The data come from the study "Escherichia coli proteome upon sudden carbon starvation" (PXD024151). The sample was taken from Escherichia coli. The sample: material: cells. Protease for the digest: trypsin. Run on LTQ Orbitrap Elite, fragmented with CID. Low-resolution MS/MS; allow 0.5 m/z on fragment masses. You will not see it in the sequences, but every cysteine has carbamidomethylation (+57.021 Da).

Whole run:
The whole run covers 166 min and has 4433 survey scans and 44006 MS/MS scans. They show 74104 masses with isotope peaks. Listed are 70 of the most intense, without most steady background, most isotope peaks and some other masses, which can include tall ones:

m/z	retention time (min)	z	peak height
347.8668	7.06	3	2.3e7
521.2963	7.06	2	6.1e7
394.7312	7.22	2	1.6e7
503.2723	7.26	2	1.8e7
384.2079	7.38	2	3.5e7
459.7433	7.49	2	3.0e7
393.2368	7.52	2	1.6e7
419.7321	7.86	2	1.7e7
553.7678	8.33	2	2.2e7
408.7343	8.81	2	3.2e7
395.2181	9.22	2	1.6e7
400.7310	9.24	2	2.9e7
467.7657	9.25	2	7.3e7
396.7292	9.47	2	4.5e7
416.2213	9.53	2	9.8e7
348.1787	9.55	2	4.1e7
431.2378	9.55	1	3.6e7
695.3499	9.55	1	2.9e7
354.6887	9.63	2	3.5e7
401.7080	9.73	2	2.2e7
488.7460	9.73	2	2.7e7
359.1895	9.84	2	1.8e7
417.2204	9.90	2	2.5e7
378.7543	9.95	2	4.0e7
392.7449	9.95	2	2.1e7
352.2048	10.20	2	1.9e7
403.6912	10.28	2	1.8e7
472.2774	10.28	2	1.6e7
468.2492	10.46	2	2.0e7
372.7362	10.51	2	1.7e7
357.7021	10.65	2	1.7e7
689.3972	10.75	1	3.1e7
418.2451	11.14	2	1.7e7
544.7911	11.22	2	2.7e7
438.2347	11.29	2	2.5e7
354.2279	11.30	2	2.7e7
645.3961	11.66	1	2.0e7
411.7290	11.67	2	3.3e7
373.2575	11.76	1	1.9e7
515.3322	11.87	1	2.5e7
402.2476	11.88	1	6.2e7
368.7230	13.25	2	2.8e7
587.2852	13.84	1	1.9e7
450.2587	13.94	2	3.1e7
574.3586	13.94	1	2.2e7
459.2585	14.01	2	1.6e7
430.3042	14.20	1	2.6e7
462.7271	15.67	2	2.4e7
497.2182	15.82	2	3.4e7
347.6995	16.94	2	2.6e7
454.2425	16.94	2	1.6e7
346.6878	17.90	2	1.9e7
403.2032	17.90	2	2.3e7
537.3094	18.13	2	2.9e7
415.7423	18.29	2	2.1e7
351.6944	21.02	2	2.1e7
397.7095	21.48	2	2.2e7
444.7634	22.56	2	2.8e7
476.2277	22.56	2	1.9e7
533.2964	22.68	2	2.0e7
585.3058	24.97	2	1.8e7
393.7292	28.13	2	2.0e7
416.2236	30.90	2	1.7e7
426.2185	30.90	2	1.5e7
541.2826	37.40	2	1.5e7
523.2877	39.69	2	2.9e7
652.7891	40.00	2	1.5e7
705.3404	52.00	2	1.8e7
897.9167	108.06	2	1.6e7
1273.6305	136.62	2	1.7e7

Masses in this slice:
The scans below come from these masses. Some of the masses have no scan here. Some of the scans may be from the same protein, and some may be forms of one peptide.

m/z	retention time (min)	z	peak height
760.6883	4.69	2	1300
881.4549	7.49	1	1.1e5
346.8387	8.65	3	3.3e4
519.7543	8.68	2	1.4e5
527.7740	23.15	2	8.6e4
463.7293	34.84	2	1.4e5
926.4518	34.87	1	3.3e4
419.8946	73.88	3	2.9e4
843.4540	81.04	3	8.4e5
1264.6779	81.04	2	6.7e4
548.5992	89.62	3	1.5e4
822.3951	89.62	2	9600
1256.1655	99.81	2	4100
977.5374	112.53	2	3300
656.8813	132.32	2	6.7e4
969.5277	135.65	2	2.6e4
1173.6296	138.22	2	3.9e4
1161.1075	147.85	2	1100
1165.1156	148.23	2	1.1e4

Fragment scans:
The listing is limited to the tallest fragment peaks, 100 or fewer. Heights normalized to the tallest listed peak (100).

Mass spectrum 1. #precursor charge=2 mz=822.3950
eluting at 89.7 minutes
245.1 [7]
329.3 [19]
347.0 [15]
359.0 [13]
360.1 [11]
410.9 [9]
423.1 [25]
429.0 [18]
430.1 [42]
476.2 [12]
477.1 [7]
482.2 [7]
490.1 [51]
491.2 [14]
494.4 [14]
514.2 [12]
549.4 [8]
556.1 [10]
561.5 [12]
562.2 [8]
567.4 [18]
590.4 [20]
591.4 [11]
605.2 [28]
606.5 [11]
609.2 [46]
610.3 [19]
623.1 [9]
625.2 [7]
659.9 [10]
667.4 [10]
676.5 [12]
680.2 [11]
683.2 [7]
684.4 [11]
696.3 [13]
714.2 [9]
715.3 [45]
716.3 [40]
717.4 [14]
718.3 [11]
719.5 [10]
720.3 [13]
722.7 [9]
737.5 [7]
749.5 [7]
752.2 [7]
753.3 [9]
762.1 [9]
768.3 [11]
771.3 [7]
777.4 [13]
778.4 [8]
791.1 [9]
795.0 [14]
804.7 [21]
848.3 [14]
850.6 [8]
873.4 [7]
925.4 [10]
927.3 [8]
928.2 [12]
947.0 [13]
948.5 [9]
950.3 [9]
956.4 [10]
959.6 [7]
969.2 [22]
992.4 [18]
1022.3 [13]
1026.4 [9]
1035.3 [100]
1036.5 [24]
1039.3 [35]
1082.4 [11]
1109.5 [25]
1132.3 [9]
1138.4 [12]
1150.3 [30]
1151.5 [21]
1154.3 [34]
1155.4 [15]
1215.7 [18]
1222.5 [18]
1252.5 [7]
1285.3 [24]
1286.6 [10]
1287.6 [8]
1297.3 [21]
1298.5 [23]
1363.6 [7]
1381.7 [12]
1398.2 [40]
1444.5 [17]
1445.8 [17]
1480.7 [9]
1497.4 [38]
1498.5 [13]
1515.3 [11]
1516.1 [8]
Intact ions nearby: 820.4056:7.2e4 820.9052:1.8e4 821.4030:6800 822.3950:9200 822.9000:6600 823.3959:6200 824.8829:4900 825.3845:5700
Assignments: 347.0 (b3); 359.0 (y3); 490.1 (y4); 491.2 (y4 isotope); 605.2 (y5); 609.2 (b5); 610.3 (b5 isotope); 722.7 (y12^2); 1035.3 (y9); 1039.3 (b9); 1132.3 (y10-18); 1150.3 (y10); 1154.3 (b10); 1155.4 (b10 isotope); 1285.3 (b11); 1297.3 (y11); 1398.2 (b12); 1444.5 (y12); 1497.4 (b13); 1498.5 (b13 isotope)
Putative IDs:
#1 KAFFDSNNDDMLVK (0.99)
Protein: Putative glycosyltransferase WbbK (wbbK, P37751)

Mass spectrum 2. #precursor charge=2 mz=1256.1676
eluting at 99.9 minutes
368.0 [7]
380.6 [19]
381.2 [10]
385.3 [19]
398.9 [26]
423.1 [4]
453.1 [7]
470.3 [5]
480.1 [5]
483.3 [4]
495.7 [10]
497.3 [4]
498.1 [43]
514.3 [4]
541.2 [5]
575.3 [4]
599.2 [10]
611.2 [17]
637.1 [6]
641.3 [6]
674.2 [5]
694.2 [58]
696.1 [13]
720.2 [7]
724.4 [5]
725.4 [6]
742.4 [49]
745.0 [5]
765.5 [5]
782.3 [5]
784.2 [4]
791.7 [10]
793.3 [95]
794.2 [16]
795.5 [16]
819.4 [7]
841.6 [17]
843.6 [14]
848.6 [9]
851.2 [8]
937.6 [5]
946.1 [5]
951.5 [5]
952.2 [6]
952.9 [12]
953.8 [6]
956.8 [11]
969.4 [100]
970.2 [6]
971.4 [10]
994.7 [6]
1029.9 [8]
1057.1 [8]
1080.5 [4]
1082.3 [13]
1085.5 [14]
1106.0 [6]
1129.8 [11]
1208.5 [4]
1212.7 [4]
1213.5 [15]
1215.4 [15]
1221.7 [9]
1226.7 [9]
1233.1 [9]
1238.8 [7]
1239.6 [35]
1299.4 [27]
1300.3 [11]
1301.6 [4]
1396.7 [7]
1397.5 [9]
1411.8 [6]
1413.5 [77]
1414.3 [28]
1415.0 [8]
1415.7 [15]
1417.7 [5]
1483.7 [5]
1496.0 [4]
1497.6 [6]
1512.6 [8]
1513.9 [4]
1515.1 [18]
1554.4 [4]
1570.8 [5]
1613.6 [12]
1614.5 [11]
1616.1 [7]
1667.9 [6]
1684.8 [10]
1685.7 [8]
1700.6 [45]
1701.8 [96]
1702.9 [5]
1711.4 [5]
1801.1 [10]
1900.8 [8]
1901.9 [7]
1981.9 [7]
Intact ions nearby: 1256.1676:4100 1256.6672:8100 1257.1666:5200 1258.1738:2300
Assignments: 368.0 (y3-17); 385.3 (y3); 398.9 (b4); 480.1 (b5-18); 498.1 (b5); 611.2 (b6); 694.2 (b7-18); 724.4 (y6-18); 725.4 (y6-17); 742.4 (y6); 793.3 (b8-18); 841.6 (y7); 969.4 (y8); 970.2 (y8 isotope); 971.4 (a10); 1057.1 (y19^2); 1080.5 (b11-18); 1299.4 (b13 or y11); 1413.5 (y12); 1414.3 (y12 isotope); 1512.6 (y13); 1613.6 (y14); 1614.5 (y14 isotope); 1700.6 (y15); 1900.8 (y17); 1901.9 (y17 isotope)
Putative IDs:
#1 VN[Ammonia-loss]SDVLTVSTVNSQDQVTQKPLR (0.60)
#2 another sequence or form (0.40)
Protein: DNA-binding protein Fis (fis, P0A6R5), if the peptide is right

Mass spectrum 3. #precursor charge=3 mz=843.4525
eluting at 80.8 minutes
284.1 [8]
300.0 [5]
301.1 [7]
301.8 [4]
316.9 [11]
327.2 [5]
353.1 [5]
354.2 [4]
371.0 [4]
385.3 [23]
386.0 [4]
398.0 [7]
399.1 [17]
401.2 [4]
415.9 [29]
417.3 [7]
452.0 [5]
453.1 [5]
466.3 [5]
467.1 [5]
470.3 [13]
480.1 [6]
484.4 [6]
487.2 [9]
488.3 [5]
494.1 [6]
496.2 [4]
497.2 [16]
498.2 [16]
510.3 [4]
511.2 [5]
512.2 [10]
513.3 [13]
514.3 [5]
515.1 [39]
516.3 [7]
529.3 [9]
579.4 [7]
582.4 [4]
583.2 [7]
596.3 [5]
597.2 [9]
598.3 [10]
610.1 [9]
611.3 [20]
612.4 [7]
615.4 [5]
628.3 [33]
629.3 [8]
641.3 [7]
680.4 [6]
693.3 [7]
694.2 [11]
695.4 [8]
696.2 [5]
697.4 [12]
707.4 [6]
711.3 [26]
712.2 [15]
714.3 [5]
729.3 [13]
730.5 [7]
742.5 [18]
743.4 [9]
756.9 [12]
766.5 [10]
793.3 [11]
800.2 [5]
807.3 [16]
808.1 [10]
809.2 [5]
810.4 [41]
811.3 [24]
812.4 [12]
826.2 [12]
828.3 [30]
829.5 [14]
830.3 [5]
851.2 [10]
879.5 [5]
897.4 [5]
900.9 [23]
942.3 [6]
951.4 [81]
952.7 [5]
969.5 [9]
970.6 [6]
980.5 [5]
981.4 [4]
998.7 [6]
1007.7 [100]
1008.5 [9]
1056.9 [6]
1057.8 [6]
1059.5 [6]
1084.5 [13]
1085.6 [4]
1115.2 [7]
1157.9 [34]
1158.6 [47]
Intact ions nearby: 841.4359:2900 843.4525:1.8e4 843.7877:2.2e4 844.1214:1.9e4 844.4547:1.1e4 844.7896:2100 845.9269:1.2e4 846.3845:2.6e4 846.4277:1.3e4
Assignments: 284.1 (b3-17); 301.1 (b3); 385.3 (y3); 399.1 (b4-17); 487.2 (a5); 497.2 (b5-18); 513.3 (y4); 514.3 (y4 isotope); 515.1 (b5); 516.3 (b5 isotope); 611.3 (b6-17); 612.4 (b6-17 isotope); 628.3 (b6); 629.3 (b6 isotope); 707.4 (y12^2); 711.3 (b7-18); 712.2 (b7-18 isotope); 729.3 (b7); 730.5 (b7 isotope); 742.5 (y6); 743.4 (y6 isotope); 756.9 (y13^2); 807.3 (y14^2); 810.4 (b8-18 or y22^3); 828.3 (b8); 829.5 (b8 isotope); 851.2 (y15^2); 897.4 (b9-18); 900.9 (y16^2); 951.4 (y17^2); 969.5 (y8); 970.6 (y8 isotope); 1007.7 (y18^2); 1084.5 (y9); 1085.6 (y9 isotope); 1157.9 (y21^2)
Putative IDs:
#1 VNSDVLTVSTVNSQDQVTQKPLR (0.99)
Protein: DNA-binding protein Fis (fis, P0A6R5)

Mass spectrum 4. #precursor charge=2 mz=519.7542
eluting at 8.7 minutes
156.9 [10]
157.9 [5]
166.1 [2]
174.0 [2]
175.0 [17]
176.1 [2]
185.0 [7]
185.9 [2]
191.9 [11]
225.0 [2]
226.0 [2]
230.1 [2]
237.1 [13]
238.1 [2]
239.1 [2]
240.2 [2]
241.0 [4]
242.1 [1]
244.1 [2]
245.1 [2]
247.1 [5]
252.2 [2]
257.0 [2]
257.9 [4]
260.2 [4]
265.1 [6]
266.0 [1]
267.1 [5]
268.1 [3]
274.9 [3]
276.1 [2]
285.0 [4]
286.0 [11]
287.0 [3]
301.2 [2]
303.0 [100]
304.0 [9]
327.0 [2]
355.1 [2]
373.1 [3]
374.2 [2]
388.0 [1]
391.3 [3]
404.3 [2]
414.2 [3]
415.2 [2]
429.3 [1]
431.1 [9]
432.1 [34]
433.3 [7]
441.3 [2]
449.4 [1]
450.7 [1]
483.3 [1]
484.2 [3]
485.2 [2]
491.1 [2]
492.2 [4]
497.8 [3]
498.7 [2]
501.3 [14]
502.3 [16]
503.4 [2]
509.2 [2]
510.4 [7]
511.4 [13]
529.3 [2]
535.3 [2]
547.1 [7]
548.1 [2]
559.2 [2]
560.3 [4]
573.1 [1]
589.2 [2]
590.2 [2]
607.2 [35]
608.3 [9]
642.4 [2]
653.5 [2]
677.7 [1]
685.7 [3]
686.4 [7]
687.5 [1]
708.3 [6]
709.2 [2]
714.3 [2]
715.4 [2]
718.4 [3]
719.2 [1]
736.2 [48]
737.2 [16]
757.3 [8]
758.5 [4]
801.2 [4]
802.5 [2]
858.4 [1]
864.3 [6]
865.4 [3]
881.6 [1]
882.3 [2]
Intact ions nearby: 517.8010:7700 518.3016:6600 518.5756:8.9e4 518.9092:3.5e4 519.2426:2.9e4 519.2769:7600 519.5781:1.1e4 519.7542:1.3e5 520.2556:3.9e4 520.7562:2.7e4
Assignments: 156.9 (y1-18); 175.0 (y1); 237.1 (a2); 265.1 (b2); 285.0 (y2-18); 286.0 (y2-17); 303.0 (y2); 414.2 (y3-18); 432.1 (y3); 433.3 (y3 isotope); 492.2 (b4); 511.4 (p-17^2); 547.1 (y4); 548.1 (y4 isotope); 590.2 (b5-17); 607.2 (b5); 608.3 (b5 isotope); 708.3 (a6); 736.2 (b6); 737.2 (b6 isotope); 757.3 (y6-17); 864.3 (b7); 865.4 (b7 isotope)
Putative IDs:
#1 YTARDEQR (0.99)
Protein: Alanine racemase, catabolic (dadX, Q8X4I9)

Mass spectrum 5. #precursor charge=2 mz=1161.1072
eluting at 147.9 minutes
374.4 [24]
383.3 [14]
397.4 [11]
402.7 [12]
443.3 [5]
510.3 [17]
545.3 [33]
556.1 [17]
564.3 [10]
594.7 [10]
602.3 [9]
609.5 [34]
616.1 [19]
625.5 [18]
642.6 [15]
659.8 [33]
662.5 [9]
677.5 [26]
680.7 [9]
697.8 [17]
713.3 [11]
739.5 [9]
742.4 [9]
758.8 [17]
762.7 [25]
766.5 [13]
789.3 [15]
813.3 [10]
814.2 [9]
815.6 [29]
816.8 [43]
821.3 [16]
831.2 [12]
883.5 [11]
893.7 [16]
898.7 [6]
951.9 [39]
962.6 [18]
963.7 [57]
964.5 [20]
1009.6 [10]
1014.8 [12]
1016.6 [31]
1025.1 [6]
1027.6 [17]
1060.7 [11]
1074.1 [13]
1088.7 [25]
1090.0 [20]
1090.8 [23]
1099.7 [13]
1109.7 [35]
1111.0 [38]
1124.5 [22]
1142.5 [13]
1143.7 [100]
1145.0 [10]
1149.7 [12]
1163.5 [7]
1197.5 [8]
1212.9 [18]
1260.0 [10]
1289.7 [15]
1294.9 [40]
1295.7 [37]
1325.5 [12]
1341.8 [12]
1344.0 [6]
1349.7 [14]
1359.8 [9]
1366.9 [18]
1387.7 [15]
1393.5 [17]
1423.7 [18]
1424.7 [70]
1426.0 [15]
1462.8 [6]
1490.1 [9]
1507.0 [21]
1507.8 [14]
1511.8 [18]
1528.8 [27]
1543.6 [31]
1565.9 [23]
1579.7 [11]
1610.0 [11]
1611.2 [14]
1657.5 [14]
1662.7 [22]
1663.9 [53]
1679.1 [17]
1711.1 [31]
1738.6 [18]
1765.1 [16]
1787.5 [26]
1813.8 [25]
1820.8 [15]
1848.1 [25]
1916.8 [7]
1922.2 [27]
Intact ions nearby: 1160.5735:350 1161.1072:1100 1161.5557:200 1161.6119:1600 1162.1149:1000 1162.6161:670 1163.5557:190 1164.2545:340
Assignments: 383.3 (b4-18); 545.3 (y5); 659.8 (y6); 758.8 (y7); 815.6 (y8); 898.7 (b8); 962.6 (y9); 1009.6 (b9-18); 1027.6 (b9); 1109.7 (y10); 1212.9 (b11); 1294.9 (y12); 1295.7 (y12 isotope); 1341.8 (b12-18); 1359.8 (b12); 1423.7 (y13); 1507.0 (b13); 1507.8 (b13 isotope); 1610.0 (y14); 1711.1 (y15)
Putative IDs:
#1 ASIEPLTWENAFFGVNSAIVR (0.99)
Protein: dTDP-fucosamine acetyltransferase (wecD, P27832)

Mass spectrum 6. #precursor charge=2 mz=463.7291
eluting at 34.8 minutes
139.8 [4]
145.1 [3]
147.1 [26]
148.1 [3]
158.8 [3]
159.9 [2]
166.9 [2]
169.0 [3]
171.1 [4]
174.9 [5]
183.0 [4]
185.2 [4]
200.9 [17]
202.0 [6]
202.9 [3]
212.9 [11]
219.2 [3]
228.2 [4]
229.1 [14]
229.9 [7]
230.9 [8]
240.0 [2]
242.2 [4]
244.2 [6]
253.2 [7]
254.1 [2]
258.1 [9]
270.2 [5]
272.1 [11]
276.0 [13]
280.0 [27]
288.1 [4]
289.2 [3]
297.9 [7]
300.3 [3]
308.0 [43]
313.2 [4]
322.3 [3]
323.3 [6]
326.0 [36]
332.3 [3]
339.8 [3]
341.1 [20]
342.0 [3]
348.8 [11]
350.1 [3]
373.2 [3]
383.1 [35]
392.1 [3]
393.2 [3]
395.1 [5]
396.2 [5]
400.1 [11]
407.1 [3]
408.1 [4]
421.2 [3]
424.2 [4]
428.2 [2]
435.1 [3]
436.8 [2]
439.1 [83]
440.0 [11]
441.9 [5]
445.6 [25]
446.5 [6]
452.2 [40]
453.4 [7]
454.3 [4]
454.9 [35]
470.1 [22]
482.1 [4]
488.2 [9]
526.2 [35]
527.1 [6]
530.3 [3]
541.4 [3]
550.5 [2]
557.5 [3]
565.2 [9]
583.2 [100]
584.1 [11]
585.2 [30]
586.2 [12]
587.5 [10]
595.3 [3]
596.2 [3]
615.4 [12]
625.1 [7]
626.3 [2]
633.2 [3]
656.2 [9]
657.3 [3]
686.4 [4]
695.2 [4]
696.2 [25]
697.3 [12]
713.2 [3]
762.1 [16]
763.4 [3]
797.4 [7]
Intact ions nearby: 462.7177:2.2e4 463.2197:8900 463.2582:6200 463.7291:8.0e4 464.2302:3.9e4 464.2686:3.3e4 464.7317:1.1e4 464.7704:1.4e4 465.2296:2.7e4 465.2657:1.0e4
Assignments: 147.1 (y1); 212.9 (b2-18); 230.9 (b2); 276.0 (y2); 326.0 (b3-18); 348.8 (y6^2); 383.1 (b4-18); 439.1 (y3); 440.0 (y3 isotope); 454.9 (p-18^2); 470.1 (b5-18); 488.2 (b5); 526.2 (y4); 527.1 (y4 isotope); 583.2 (y5); 584.1 (y5 isotope); 633.2 (b6-18); 696.2 (y6); 697.3 (y6 isotope)
Putative IDs:
#1 ETLGSYEK (0.99)
Protein: Putative glycosyltransferase WbbK (wbbK, P37751)

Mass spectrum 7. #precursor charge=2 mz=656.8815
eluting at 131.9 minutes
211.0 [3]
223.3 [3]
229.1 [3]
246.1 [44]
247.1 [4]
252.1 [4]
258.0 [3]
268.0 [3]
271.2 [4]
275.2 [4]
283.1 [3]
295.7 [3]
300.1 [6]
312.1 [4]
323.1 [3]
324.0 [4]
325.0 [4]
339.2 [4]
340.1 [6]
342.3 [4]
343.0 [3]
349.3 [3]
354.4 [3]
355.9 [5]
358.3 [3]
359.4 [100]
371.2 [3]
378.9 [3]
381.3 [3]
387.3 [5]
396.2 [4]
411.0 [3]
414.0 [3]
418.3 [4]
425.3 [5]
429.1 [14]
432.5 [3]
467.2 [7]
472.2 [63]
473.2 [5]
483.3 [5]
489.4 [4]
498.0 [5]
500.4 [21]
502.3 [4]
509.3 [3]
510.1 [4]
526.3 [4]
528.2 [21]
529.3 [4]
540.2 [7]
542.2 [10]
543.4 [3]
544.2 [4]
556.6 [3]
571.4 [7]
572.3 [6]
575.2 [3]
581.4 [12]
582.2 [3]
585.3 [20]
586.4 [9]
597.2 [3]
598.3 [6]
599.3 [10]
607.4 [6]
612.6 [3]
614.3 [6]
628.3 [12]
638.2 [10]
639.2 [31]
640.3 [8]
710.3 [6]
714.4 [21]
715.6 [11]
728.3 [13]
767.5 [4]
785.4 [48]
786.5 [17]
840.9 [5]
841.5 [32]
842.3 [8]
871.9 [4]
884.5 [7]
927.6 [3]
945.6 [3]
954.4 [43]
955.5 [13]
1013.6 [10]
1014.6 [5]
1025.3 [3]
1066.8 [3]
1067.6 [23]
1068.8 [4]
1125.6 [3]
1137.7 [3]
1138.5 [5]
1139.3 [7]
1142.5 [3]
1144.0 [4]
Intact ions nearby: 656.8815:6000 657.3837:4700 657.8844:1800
Assignments: 246.1 (y2); 300.1 (b3); 359.4 (y3); 429.1 (b4); 472.2 (y4); 473.2 (y4 isotope); 510.1 (b5-18); 528.2 (b5); 529.3 (b5 isotope); 581.4 (b6-18); 582.2 (b6-18 isotope); 585.3 (y5); 586.4 (y5 isotope); 599.3 (b6); 710.3 (b7-18); 714.4 (y6); 728.3 (b7); 767.5 (y7-18); 785.4 (y7); 786.5 (y7 isotope); 841.5 (b8); 842.3 (b8 isotope); 884.5 (y8); 954.4 (b9); 955.5 (b9 isotope); 1013.6 (y9); 1014.6 (y9 isotope); 1067.6 (b10); 1068.8 (b10 isotope); 1138.5 (b11); 1142.5 (y10)
Putative IDs:
#1 VAEEVAELLLAR (0.99)
Protein: Dihydroneopterin aldolase (folB, P0AC16)

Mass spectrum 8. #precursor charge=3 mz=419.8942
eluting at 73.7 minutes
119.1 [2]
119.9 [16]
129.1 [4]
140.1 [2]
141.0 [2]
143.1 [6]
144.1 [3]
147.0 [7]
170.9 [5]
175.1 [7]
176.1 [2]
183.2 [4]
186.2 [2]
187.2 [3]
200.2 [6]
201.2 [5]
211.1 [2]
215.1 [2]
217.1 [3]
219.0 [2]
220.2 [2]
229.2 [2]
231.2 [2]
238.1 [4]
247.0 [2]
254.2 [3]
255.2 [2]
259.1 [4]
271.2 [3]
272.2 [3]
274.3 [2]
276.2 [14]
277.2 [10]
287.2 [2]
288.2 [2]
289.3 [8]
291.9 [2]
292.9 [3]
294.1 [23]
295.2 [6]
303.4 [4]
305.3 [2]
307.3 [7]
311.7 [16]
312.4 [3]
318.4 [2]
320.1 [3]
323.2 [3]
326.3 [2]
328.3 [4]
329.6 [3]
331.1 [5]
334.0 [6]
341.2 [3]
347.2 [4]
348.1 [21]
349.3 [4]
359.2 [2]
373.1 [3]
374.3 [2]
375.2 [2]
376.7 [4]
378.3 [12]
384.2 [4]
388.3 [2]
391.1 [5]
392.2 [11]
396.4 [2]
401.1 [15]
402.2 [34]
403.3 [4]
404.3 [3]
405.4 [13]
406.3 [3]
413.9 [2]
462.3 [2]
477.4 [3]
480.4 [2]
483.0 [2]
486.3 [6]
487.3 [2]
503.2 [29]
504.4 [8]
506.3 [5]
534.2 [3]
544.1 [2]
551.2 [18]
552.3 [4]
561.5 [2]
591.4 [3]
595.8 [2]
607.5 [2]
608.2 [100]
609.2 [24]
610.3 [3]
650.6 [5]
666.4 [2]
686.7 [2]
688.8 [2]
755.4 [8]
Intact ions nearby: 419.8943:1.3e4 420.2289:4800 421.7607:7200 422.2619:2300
Assignments: 119.9 (imm. F); 147.0 (y1); 276.2 (y4^2 or b2); 294.1 (y2); 378.3 (y6^2); 503.2 (b4); 551.2 (y4); 552.3 (y4 isotope); 608.2 (y5); 609.2 (y5 isotope); 755.4 (y6)
Putative IDs:
#1 FKQVFGQEFK (0.99)
Protein: Orotidine 5'-phosphate decarboxylase (pyrF, P08244)

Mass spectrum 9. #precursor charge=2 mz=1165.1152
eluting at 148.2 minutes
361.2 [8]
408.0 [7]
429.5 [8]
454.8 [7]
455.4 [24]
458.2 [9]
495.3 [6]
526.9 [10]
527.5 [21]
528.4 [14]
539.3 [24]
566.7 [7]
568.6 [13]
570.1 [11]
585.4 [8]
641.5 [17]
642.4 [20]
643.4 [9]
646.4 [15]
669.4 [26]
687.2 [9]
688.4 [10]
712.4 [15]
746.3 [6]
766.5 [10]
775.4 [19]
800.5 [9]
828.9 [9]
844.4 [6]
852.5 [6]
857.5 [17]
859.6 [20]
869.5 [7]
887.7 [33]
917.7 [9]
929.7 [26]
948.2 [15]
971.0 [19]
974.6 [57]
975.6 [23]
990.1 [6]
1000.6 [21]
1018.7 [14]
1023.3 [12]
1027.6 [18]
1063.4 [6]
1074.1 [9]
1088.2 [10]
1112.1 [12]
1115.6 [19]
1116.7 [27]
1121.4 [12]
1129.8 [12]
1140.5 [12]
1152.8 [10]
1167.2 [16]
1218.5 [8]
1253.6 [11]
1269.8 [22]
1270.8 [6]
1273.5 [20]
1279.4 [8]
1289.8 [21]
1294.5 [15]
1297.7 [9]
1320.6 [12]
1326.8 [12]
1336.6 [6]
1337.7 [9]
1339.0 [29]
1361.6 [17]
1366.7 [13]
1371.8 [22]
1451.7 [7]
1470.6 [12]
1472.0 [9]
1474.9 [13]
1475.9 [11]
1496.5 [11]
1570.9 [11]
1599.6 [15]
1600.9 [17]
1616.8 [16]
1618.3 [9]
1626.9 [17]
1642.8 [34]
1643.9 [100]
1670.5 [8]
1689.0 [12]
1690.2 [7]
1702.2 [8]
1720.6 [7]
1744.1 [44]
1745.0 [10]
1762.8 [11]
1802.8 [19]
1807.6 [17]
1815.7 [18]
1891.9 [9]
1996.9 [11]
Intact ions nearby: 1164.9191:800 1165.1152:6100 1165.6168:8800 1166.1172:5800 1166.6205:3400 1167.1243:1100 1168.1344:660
Assignments: 455.4 (b4-18); 527.5 (y5); 641.5 (y6); 669.4 (b6-18); 687.2 (b6); 712.4 (y7); 766.5 (b7-18); 859.6 (y8); 974.6 (y9); 975.6 (y9 isotope); 1337.7 (b13-18); 1470.6 (b14); 1474.9 (y14); 1475.9 (y14 isotope); 1642.8 (y16); 1689.0 (b16); 1690.2 (b16 isotope); 1744.1 (y17); 1745.0 (y17 isotope); 1802.8 (b17)
Putative IDs:
#1 [Gln->pyro-Glu]-QFLTLTPAGEQSVDFANPLAVK (0.90)
Protein: Ribosomal RNA large subunit methyltransferase F (rlmF, P75782)

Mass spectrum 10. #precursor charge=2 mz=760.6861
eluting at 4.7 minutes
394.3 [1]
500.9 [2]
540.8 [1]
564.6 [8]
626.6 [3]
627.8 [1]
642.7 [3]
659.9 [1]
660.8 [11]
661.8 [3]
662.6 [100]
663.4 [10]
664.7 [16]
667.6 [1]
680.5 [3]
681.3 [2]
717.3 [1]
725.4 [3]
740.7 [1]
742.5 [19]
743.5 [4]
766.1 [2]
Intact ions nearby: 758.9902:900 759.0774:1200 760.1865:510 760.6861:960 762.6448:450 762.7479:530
Assignments: -
Putative IDs: not identified

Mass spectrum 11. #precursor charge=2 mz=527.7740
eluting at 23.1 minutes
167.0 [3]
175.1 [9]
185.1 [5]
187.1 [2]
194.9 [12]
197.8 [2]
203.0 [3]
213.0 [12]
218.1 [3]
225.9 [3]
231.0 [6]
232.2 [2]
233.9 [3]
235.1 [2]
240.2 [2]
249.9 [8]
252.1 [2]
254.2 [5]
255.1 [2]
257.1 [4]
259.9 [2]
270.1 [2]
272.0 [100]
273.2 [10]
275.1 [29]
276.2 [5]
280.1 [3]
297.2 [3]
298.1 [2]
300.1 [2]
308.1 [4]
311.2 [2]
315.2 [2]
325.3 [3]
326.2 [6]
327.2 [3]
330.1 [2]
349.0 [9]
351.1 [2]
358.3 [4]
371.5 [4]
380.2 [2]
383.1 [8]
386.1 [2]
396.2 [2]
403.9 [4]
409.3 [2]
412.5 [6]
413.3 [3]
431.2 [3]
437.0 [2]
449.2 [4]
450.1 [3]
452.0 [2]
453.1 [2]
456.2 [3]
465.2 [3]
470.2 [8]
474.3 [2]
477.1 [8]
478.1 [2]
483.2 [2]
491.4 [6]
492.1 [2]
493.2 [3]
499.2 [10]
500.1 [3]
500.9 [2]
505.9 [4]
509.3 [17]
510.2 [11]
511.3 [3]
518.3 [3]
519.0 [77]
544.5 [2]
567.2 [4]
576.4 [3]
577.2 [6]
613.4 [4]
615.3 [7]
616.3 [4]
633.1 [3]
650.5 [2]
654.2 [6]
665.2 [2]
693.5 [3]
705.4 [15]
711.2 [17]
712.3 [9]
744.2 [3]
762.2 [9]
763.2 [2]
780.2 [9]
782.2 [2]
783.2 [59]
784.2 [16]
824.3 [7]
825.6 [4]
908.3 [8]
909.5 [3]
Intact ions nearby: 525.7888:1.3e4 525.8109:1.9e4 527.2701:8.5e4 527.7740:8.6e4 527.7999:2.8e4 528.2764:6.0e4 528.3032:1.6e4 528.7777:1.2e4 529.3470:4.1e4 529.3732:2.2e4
Relative to scan 6, the neutral mass is about 128.09 Da heavier. Shared peaks include that scan's b2. Moved by the same mass: scan 6's y1 to 275.1 (y2 here), y3 to 567.2 (y4 here), y4 to 654.2 (y5 here), y5 to 711.2 (y6 here), y6 to 824.3 (y7 here).
Assignments: 203.0 (a2); 213.0 (b2-18); 231.0 (b2); 257.1 (y2-18); 275.1 (y2); 383.1 (b4-18); 386.1 (y3-18); 519.0 (p-18^2); 567.2 (y4); 654.2 (y5); 711.2 (y6); 712.3 (y6 isotope); 762.2 (b7-18); 763.2 (b7-18 isotope); 780.2 (b7); 824.3 (y7); 908.3 (b8)
Putative IDs:
#1 ETLGSYEKK (0.90)
Protein: Putative glycosyltransferase WbbK (wbbK, P37751)

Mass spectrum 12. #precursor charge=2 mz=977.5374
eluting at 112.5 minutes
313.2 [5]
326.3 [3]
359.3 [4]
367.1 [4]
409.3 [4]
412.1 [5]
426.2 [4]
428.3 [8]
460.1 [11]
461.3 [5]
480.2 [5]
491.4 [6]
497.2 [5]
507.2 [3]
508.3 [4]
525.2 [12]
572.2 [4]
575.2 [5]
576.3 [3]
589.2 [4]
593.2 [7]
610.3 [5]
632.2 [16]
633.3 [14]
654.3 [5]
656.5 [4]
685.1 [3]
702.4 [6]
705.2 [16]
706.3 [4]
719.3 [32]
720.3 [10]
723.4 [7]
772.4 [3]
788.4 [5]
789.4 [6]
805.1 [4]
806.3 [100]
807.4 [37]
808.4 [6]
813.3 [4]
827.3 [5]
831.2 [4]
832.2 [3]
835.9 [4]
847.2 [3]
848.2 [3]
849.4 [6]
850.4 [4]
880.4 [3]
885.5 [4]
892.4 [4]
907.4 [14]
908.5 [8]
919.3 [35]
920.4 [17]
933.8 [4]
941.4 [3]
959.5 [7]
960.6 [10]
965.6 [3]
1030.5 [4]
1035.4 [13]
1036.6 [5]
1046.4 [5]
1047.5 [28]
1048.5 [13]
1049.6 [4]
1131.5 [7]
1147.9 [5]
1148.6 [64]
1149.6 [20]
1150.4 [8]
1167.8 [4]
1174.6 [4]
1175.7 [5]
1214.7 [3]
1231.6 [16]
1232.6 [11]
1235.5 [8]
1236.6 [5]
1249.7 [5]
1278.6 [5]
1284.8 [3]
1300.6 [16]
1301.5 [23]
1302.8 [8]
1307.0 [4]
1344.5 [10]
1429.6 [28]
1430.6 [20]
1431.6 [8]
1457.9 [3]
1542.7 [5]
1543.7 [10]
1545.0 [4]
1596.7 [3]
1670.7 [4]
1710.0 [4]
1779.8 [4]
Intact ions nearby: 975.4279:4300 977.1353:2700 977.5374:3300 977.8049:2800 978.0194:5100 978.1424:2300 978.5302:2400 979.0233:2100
Assignments: 409.3 (b4-17); 426.2 (b4); 480.2 (b5-17); 491.4 (y4); 497.2 (b5); 610.3 (b6); 705.2 (y6); 706.3 (y6 isotope); 723.4 (b7); 1174.6 (y10); 1231.6 (y11); 1232.6 (y11 isotope); 1249.7 (b12); 1344.5 (y12); 1457.9 (y13); 1779.8 (b17)
Putative IDs:
#1 TPINALLGQNQVTLSQTR (0.90)
Protein: Sensor histidine kinase HprS (hprS, P76339)

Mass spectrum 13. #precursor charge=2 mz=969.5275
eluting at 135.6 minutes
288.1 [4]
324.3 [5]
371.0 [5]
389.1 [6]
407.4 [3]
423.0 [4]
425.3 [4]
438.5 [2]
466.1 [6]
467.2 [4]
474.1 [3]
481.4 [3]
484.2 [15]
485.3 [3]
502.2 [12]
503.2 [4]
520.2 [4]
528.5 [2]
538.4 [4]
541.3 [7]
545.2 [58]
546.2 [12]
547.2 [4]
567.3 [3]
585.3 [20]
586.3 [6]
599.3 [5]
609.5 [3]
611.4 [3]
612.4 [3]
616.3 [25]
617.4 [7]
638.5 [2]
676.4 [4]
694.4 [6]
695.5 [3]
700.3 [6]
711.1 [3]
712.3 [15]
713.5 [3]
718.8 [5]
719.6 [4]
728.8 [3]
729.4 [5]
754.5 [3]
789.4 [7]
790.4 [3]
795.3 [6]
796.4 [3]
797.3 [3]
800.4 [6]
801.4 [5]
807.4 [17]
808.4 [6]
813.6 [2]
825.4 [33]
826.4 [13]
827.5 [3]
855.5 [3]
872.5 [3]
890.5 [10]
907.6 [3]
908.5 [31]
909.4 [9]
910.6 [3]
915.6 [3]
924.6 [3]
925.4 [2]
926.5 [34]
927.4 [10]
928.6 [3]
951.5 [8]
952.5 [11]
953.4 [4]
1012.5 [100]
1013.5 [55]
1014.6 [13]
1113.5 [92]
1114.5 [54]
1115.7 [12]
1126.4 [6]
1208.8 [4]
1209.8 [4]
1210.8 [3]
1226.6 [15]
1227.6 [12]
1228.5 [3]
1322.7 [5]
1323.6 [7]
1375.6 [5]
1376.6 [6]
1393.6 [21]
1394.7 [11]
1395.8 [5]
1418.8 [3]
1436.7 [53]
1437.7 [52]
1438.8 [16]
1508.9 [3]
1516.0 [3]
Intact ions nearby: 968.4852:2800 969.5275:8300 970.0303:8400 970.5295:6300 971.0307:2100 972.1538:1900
Assignments: 474.1 (a5); 484.2 (b5-18); 485.3 (b5-18 isotope); 502.2 (b5); 503.2 (b5 isotope); 545.2 (y4); 546.2 (y4 isotope); 616.3 (y5); 617.4 (y5 isotope); 712.3 (b7); 713.5 (b7 isotope); 729.4 (y6); 797.3 (a8); 800.4 (y7); 807.4 (b8-18); 808.4 (b8-18 isotope); 825.4 (b8); 826.4 (b8 isotope); 908.5 (b9-18); 909.4 (b9-18 isotope); 926.5 (b9); 927.4 (b9 isotope); 1012.5 (y9); 1013.5 (y9 isotope); 1113.5 (y10); 1114.5 (y10 isotope); 1226.6 (y11); 1227.6 (y11 isotope); 1393.6 (b14); 1394.7 (b14 isotope); 1436.7 (y13); 1437.7 (y13 isotope)
Putative IDs:
#1 ITSEAPLLTPDALAPWSR (0.99)
Protein: dTDP-fucosamine acetyltransferase (wecD, P27832)

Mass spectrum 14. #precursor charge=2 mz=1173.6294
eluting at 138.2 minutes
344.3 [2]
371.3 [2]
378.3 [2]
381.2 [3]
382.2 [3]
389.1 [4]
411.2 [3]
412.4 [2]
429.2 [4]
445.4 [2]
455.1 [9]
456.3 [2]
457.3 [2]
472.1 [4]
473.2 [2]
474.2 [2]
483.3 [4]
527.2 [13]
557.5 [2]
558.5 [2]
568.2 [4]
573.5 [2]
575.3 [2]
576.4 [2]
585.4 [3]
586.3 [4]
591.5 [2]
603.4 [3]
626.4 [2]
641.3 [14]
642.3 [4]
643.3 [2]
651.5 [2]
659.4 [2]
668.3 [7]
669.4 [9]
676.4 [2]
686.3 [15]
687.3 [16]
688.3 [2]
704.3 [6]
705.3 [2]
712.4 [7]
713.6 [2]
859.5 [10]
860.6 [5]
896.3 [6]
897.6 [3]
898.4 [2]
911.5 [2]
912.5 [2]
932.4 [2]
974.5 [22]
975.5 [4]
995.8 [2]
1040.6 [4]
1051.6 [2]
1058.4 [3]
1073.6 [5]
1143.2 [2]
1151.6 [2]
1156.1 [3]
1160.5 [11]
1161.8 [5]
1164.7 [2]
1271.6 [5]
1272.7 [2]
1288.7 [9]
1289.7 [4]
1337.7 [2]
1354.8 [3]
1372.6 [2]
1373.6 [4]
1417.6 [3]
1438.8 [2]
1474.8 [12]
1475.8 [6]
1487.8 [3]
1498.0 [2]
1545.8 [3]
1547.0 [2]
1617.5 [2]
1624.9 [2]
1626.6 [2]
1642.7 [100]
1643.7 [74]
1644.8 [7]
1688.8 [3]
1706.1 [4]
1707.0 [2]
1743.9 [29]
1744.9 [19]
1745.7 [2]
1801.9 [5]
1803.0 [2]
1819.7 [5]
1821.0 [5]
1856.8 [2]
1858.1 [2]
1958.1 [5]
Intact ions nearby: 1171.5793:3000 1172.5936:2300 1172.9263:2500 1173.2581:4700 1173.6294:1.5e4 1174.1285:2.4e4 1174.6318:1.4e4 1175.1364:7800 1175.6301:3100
Compared with scan 9, the neutral mass is about 17.03 Da heavier. The peaks in common include that scan's y5, y6, y7, y8, y9, y14, y16 and y17. Moved by the same mass: that scan's b6 to 704.3, b14 to 1487.8, b17 to 1819.7.
Assignments: 389.1 (b3); 527.2 (y5); 575.3 (a5); 585.4 (b5-18); 586.3 (b5-17); 603.4 (b5); 641.3 (y6); 642.3 (y6 isotope); 686.3 (b6-18); 687.3 (b6-17); 688.3 (b6-17 isotope); 704.3 (b6); 705.3 (b6 isotope); 712.4 (y7); 713.6 (y7 isotope); 859.5 (y8); 860.6 (y8 isotope); 911.5 (b9-18); 912.5 (b9-17); 974.5 (y9); 975.5 (y9 isotope); 1040.6 (b10-18); 1058.4 (b10); 1073.6 (y10); 1160.5 (y11); 1271.6 (y12-17); 1272.7 (y12-17 isotope); 1288.7 (y12); 1289.7 (y12 isotope); 1372.6 (b13); 1417.6 (y13); 1474.8 (y14); 1475.8 (y14 isotope); 1487.8 (b14); 1545.8 (y15); 1642.7 (y16); 1643.7 (y16 isotope); 1688.8 (b16-17); 1743.9 (y17); 1744.9 (y17 isotope); 1801.9 (b17-18); 1803.0 (b17-18 isotope); 1819.7 (b17); 1856.8 (y18); 1958.1 (y19)
Putative IDs:
#1 QFLTLTPAGEQSVDFANPLAVK (0.99)
Protein: Ribosomal RNA large subunit methyltransferase F (rlmF, P75782)

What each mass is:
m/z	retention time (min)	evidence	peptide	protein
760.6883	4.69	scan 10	unlabelled	-
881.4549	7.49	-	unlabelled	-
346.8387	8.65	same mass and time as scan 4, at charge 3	YTARDEQR	dadX
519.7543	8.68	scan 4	YTARDEQR	dadX
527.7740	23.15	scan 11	ETLGSYEKK	wbbK
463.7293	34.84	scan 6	ETLGSYEK	wbbK
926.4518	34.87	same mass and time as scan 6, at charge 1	ETLGSYEK	wbbK
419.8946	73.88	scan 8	FKQVFGQEFK	pyrF
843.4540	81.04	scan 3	VNSDVLTVSTVNSQDQVTQKPLR	fis
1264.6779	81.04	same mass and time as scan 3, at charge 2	VNSDVLTVSTVNSQDQVTQKPLR	fis
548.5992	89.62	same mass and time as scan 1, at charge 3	KAFFDSNNDDMLVK	wbbK
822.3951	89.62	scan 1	KAFFDSNNDDMLVK	wbbK
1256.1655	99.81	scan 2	VN[Ammonia-loss]SDVLTVSTVNSQDQVTQKPLR (uncertain)	fis, if the peptide is right
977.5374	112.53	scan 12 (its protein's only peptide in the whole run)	TPINALLGQNQVTLSQTR	hprS (rests on one peptide)
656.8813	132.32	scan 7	VAEEVAELLLAR	folB
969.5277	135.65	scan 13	ITSEAPLLTPDALAPWSR	wecD
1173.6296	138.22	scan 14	QFLTLTPAGEQSVDFANPLAVK	rlmF
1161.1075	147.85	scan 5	ASIEPLTWENAFFGVNSAIVR	wecD
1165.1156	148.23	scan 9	[Gln->pyro-Glu]-QFLTLTPAGEQSVDFANPLAVK	rlmF

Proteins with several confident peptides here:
- Scans 1, 6 and 11: 3 peptides of Putative glycosyltransferase WbbK (wbbK, P37751). These scans cover residues 310-331 of its 372 residues.
- Scans 5 and 13: 2 peptides of dTDP-fucosamine acetyltransferase (wecD, P27832). These scans cover residues 5-43 of its 224 residues.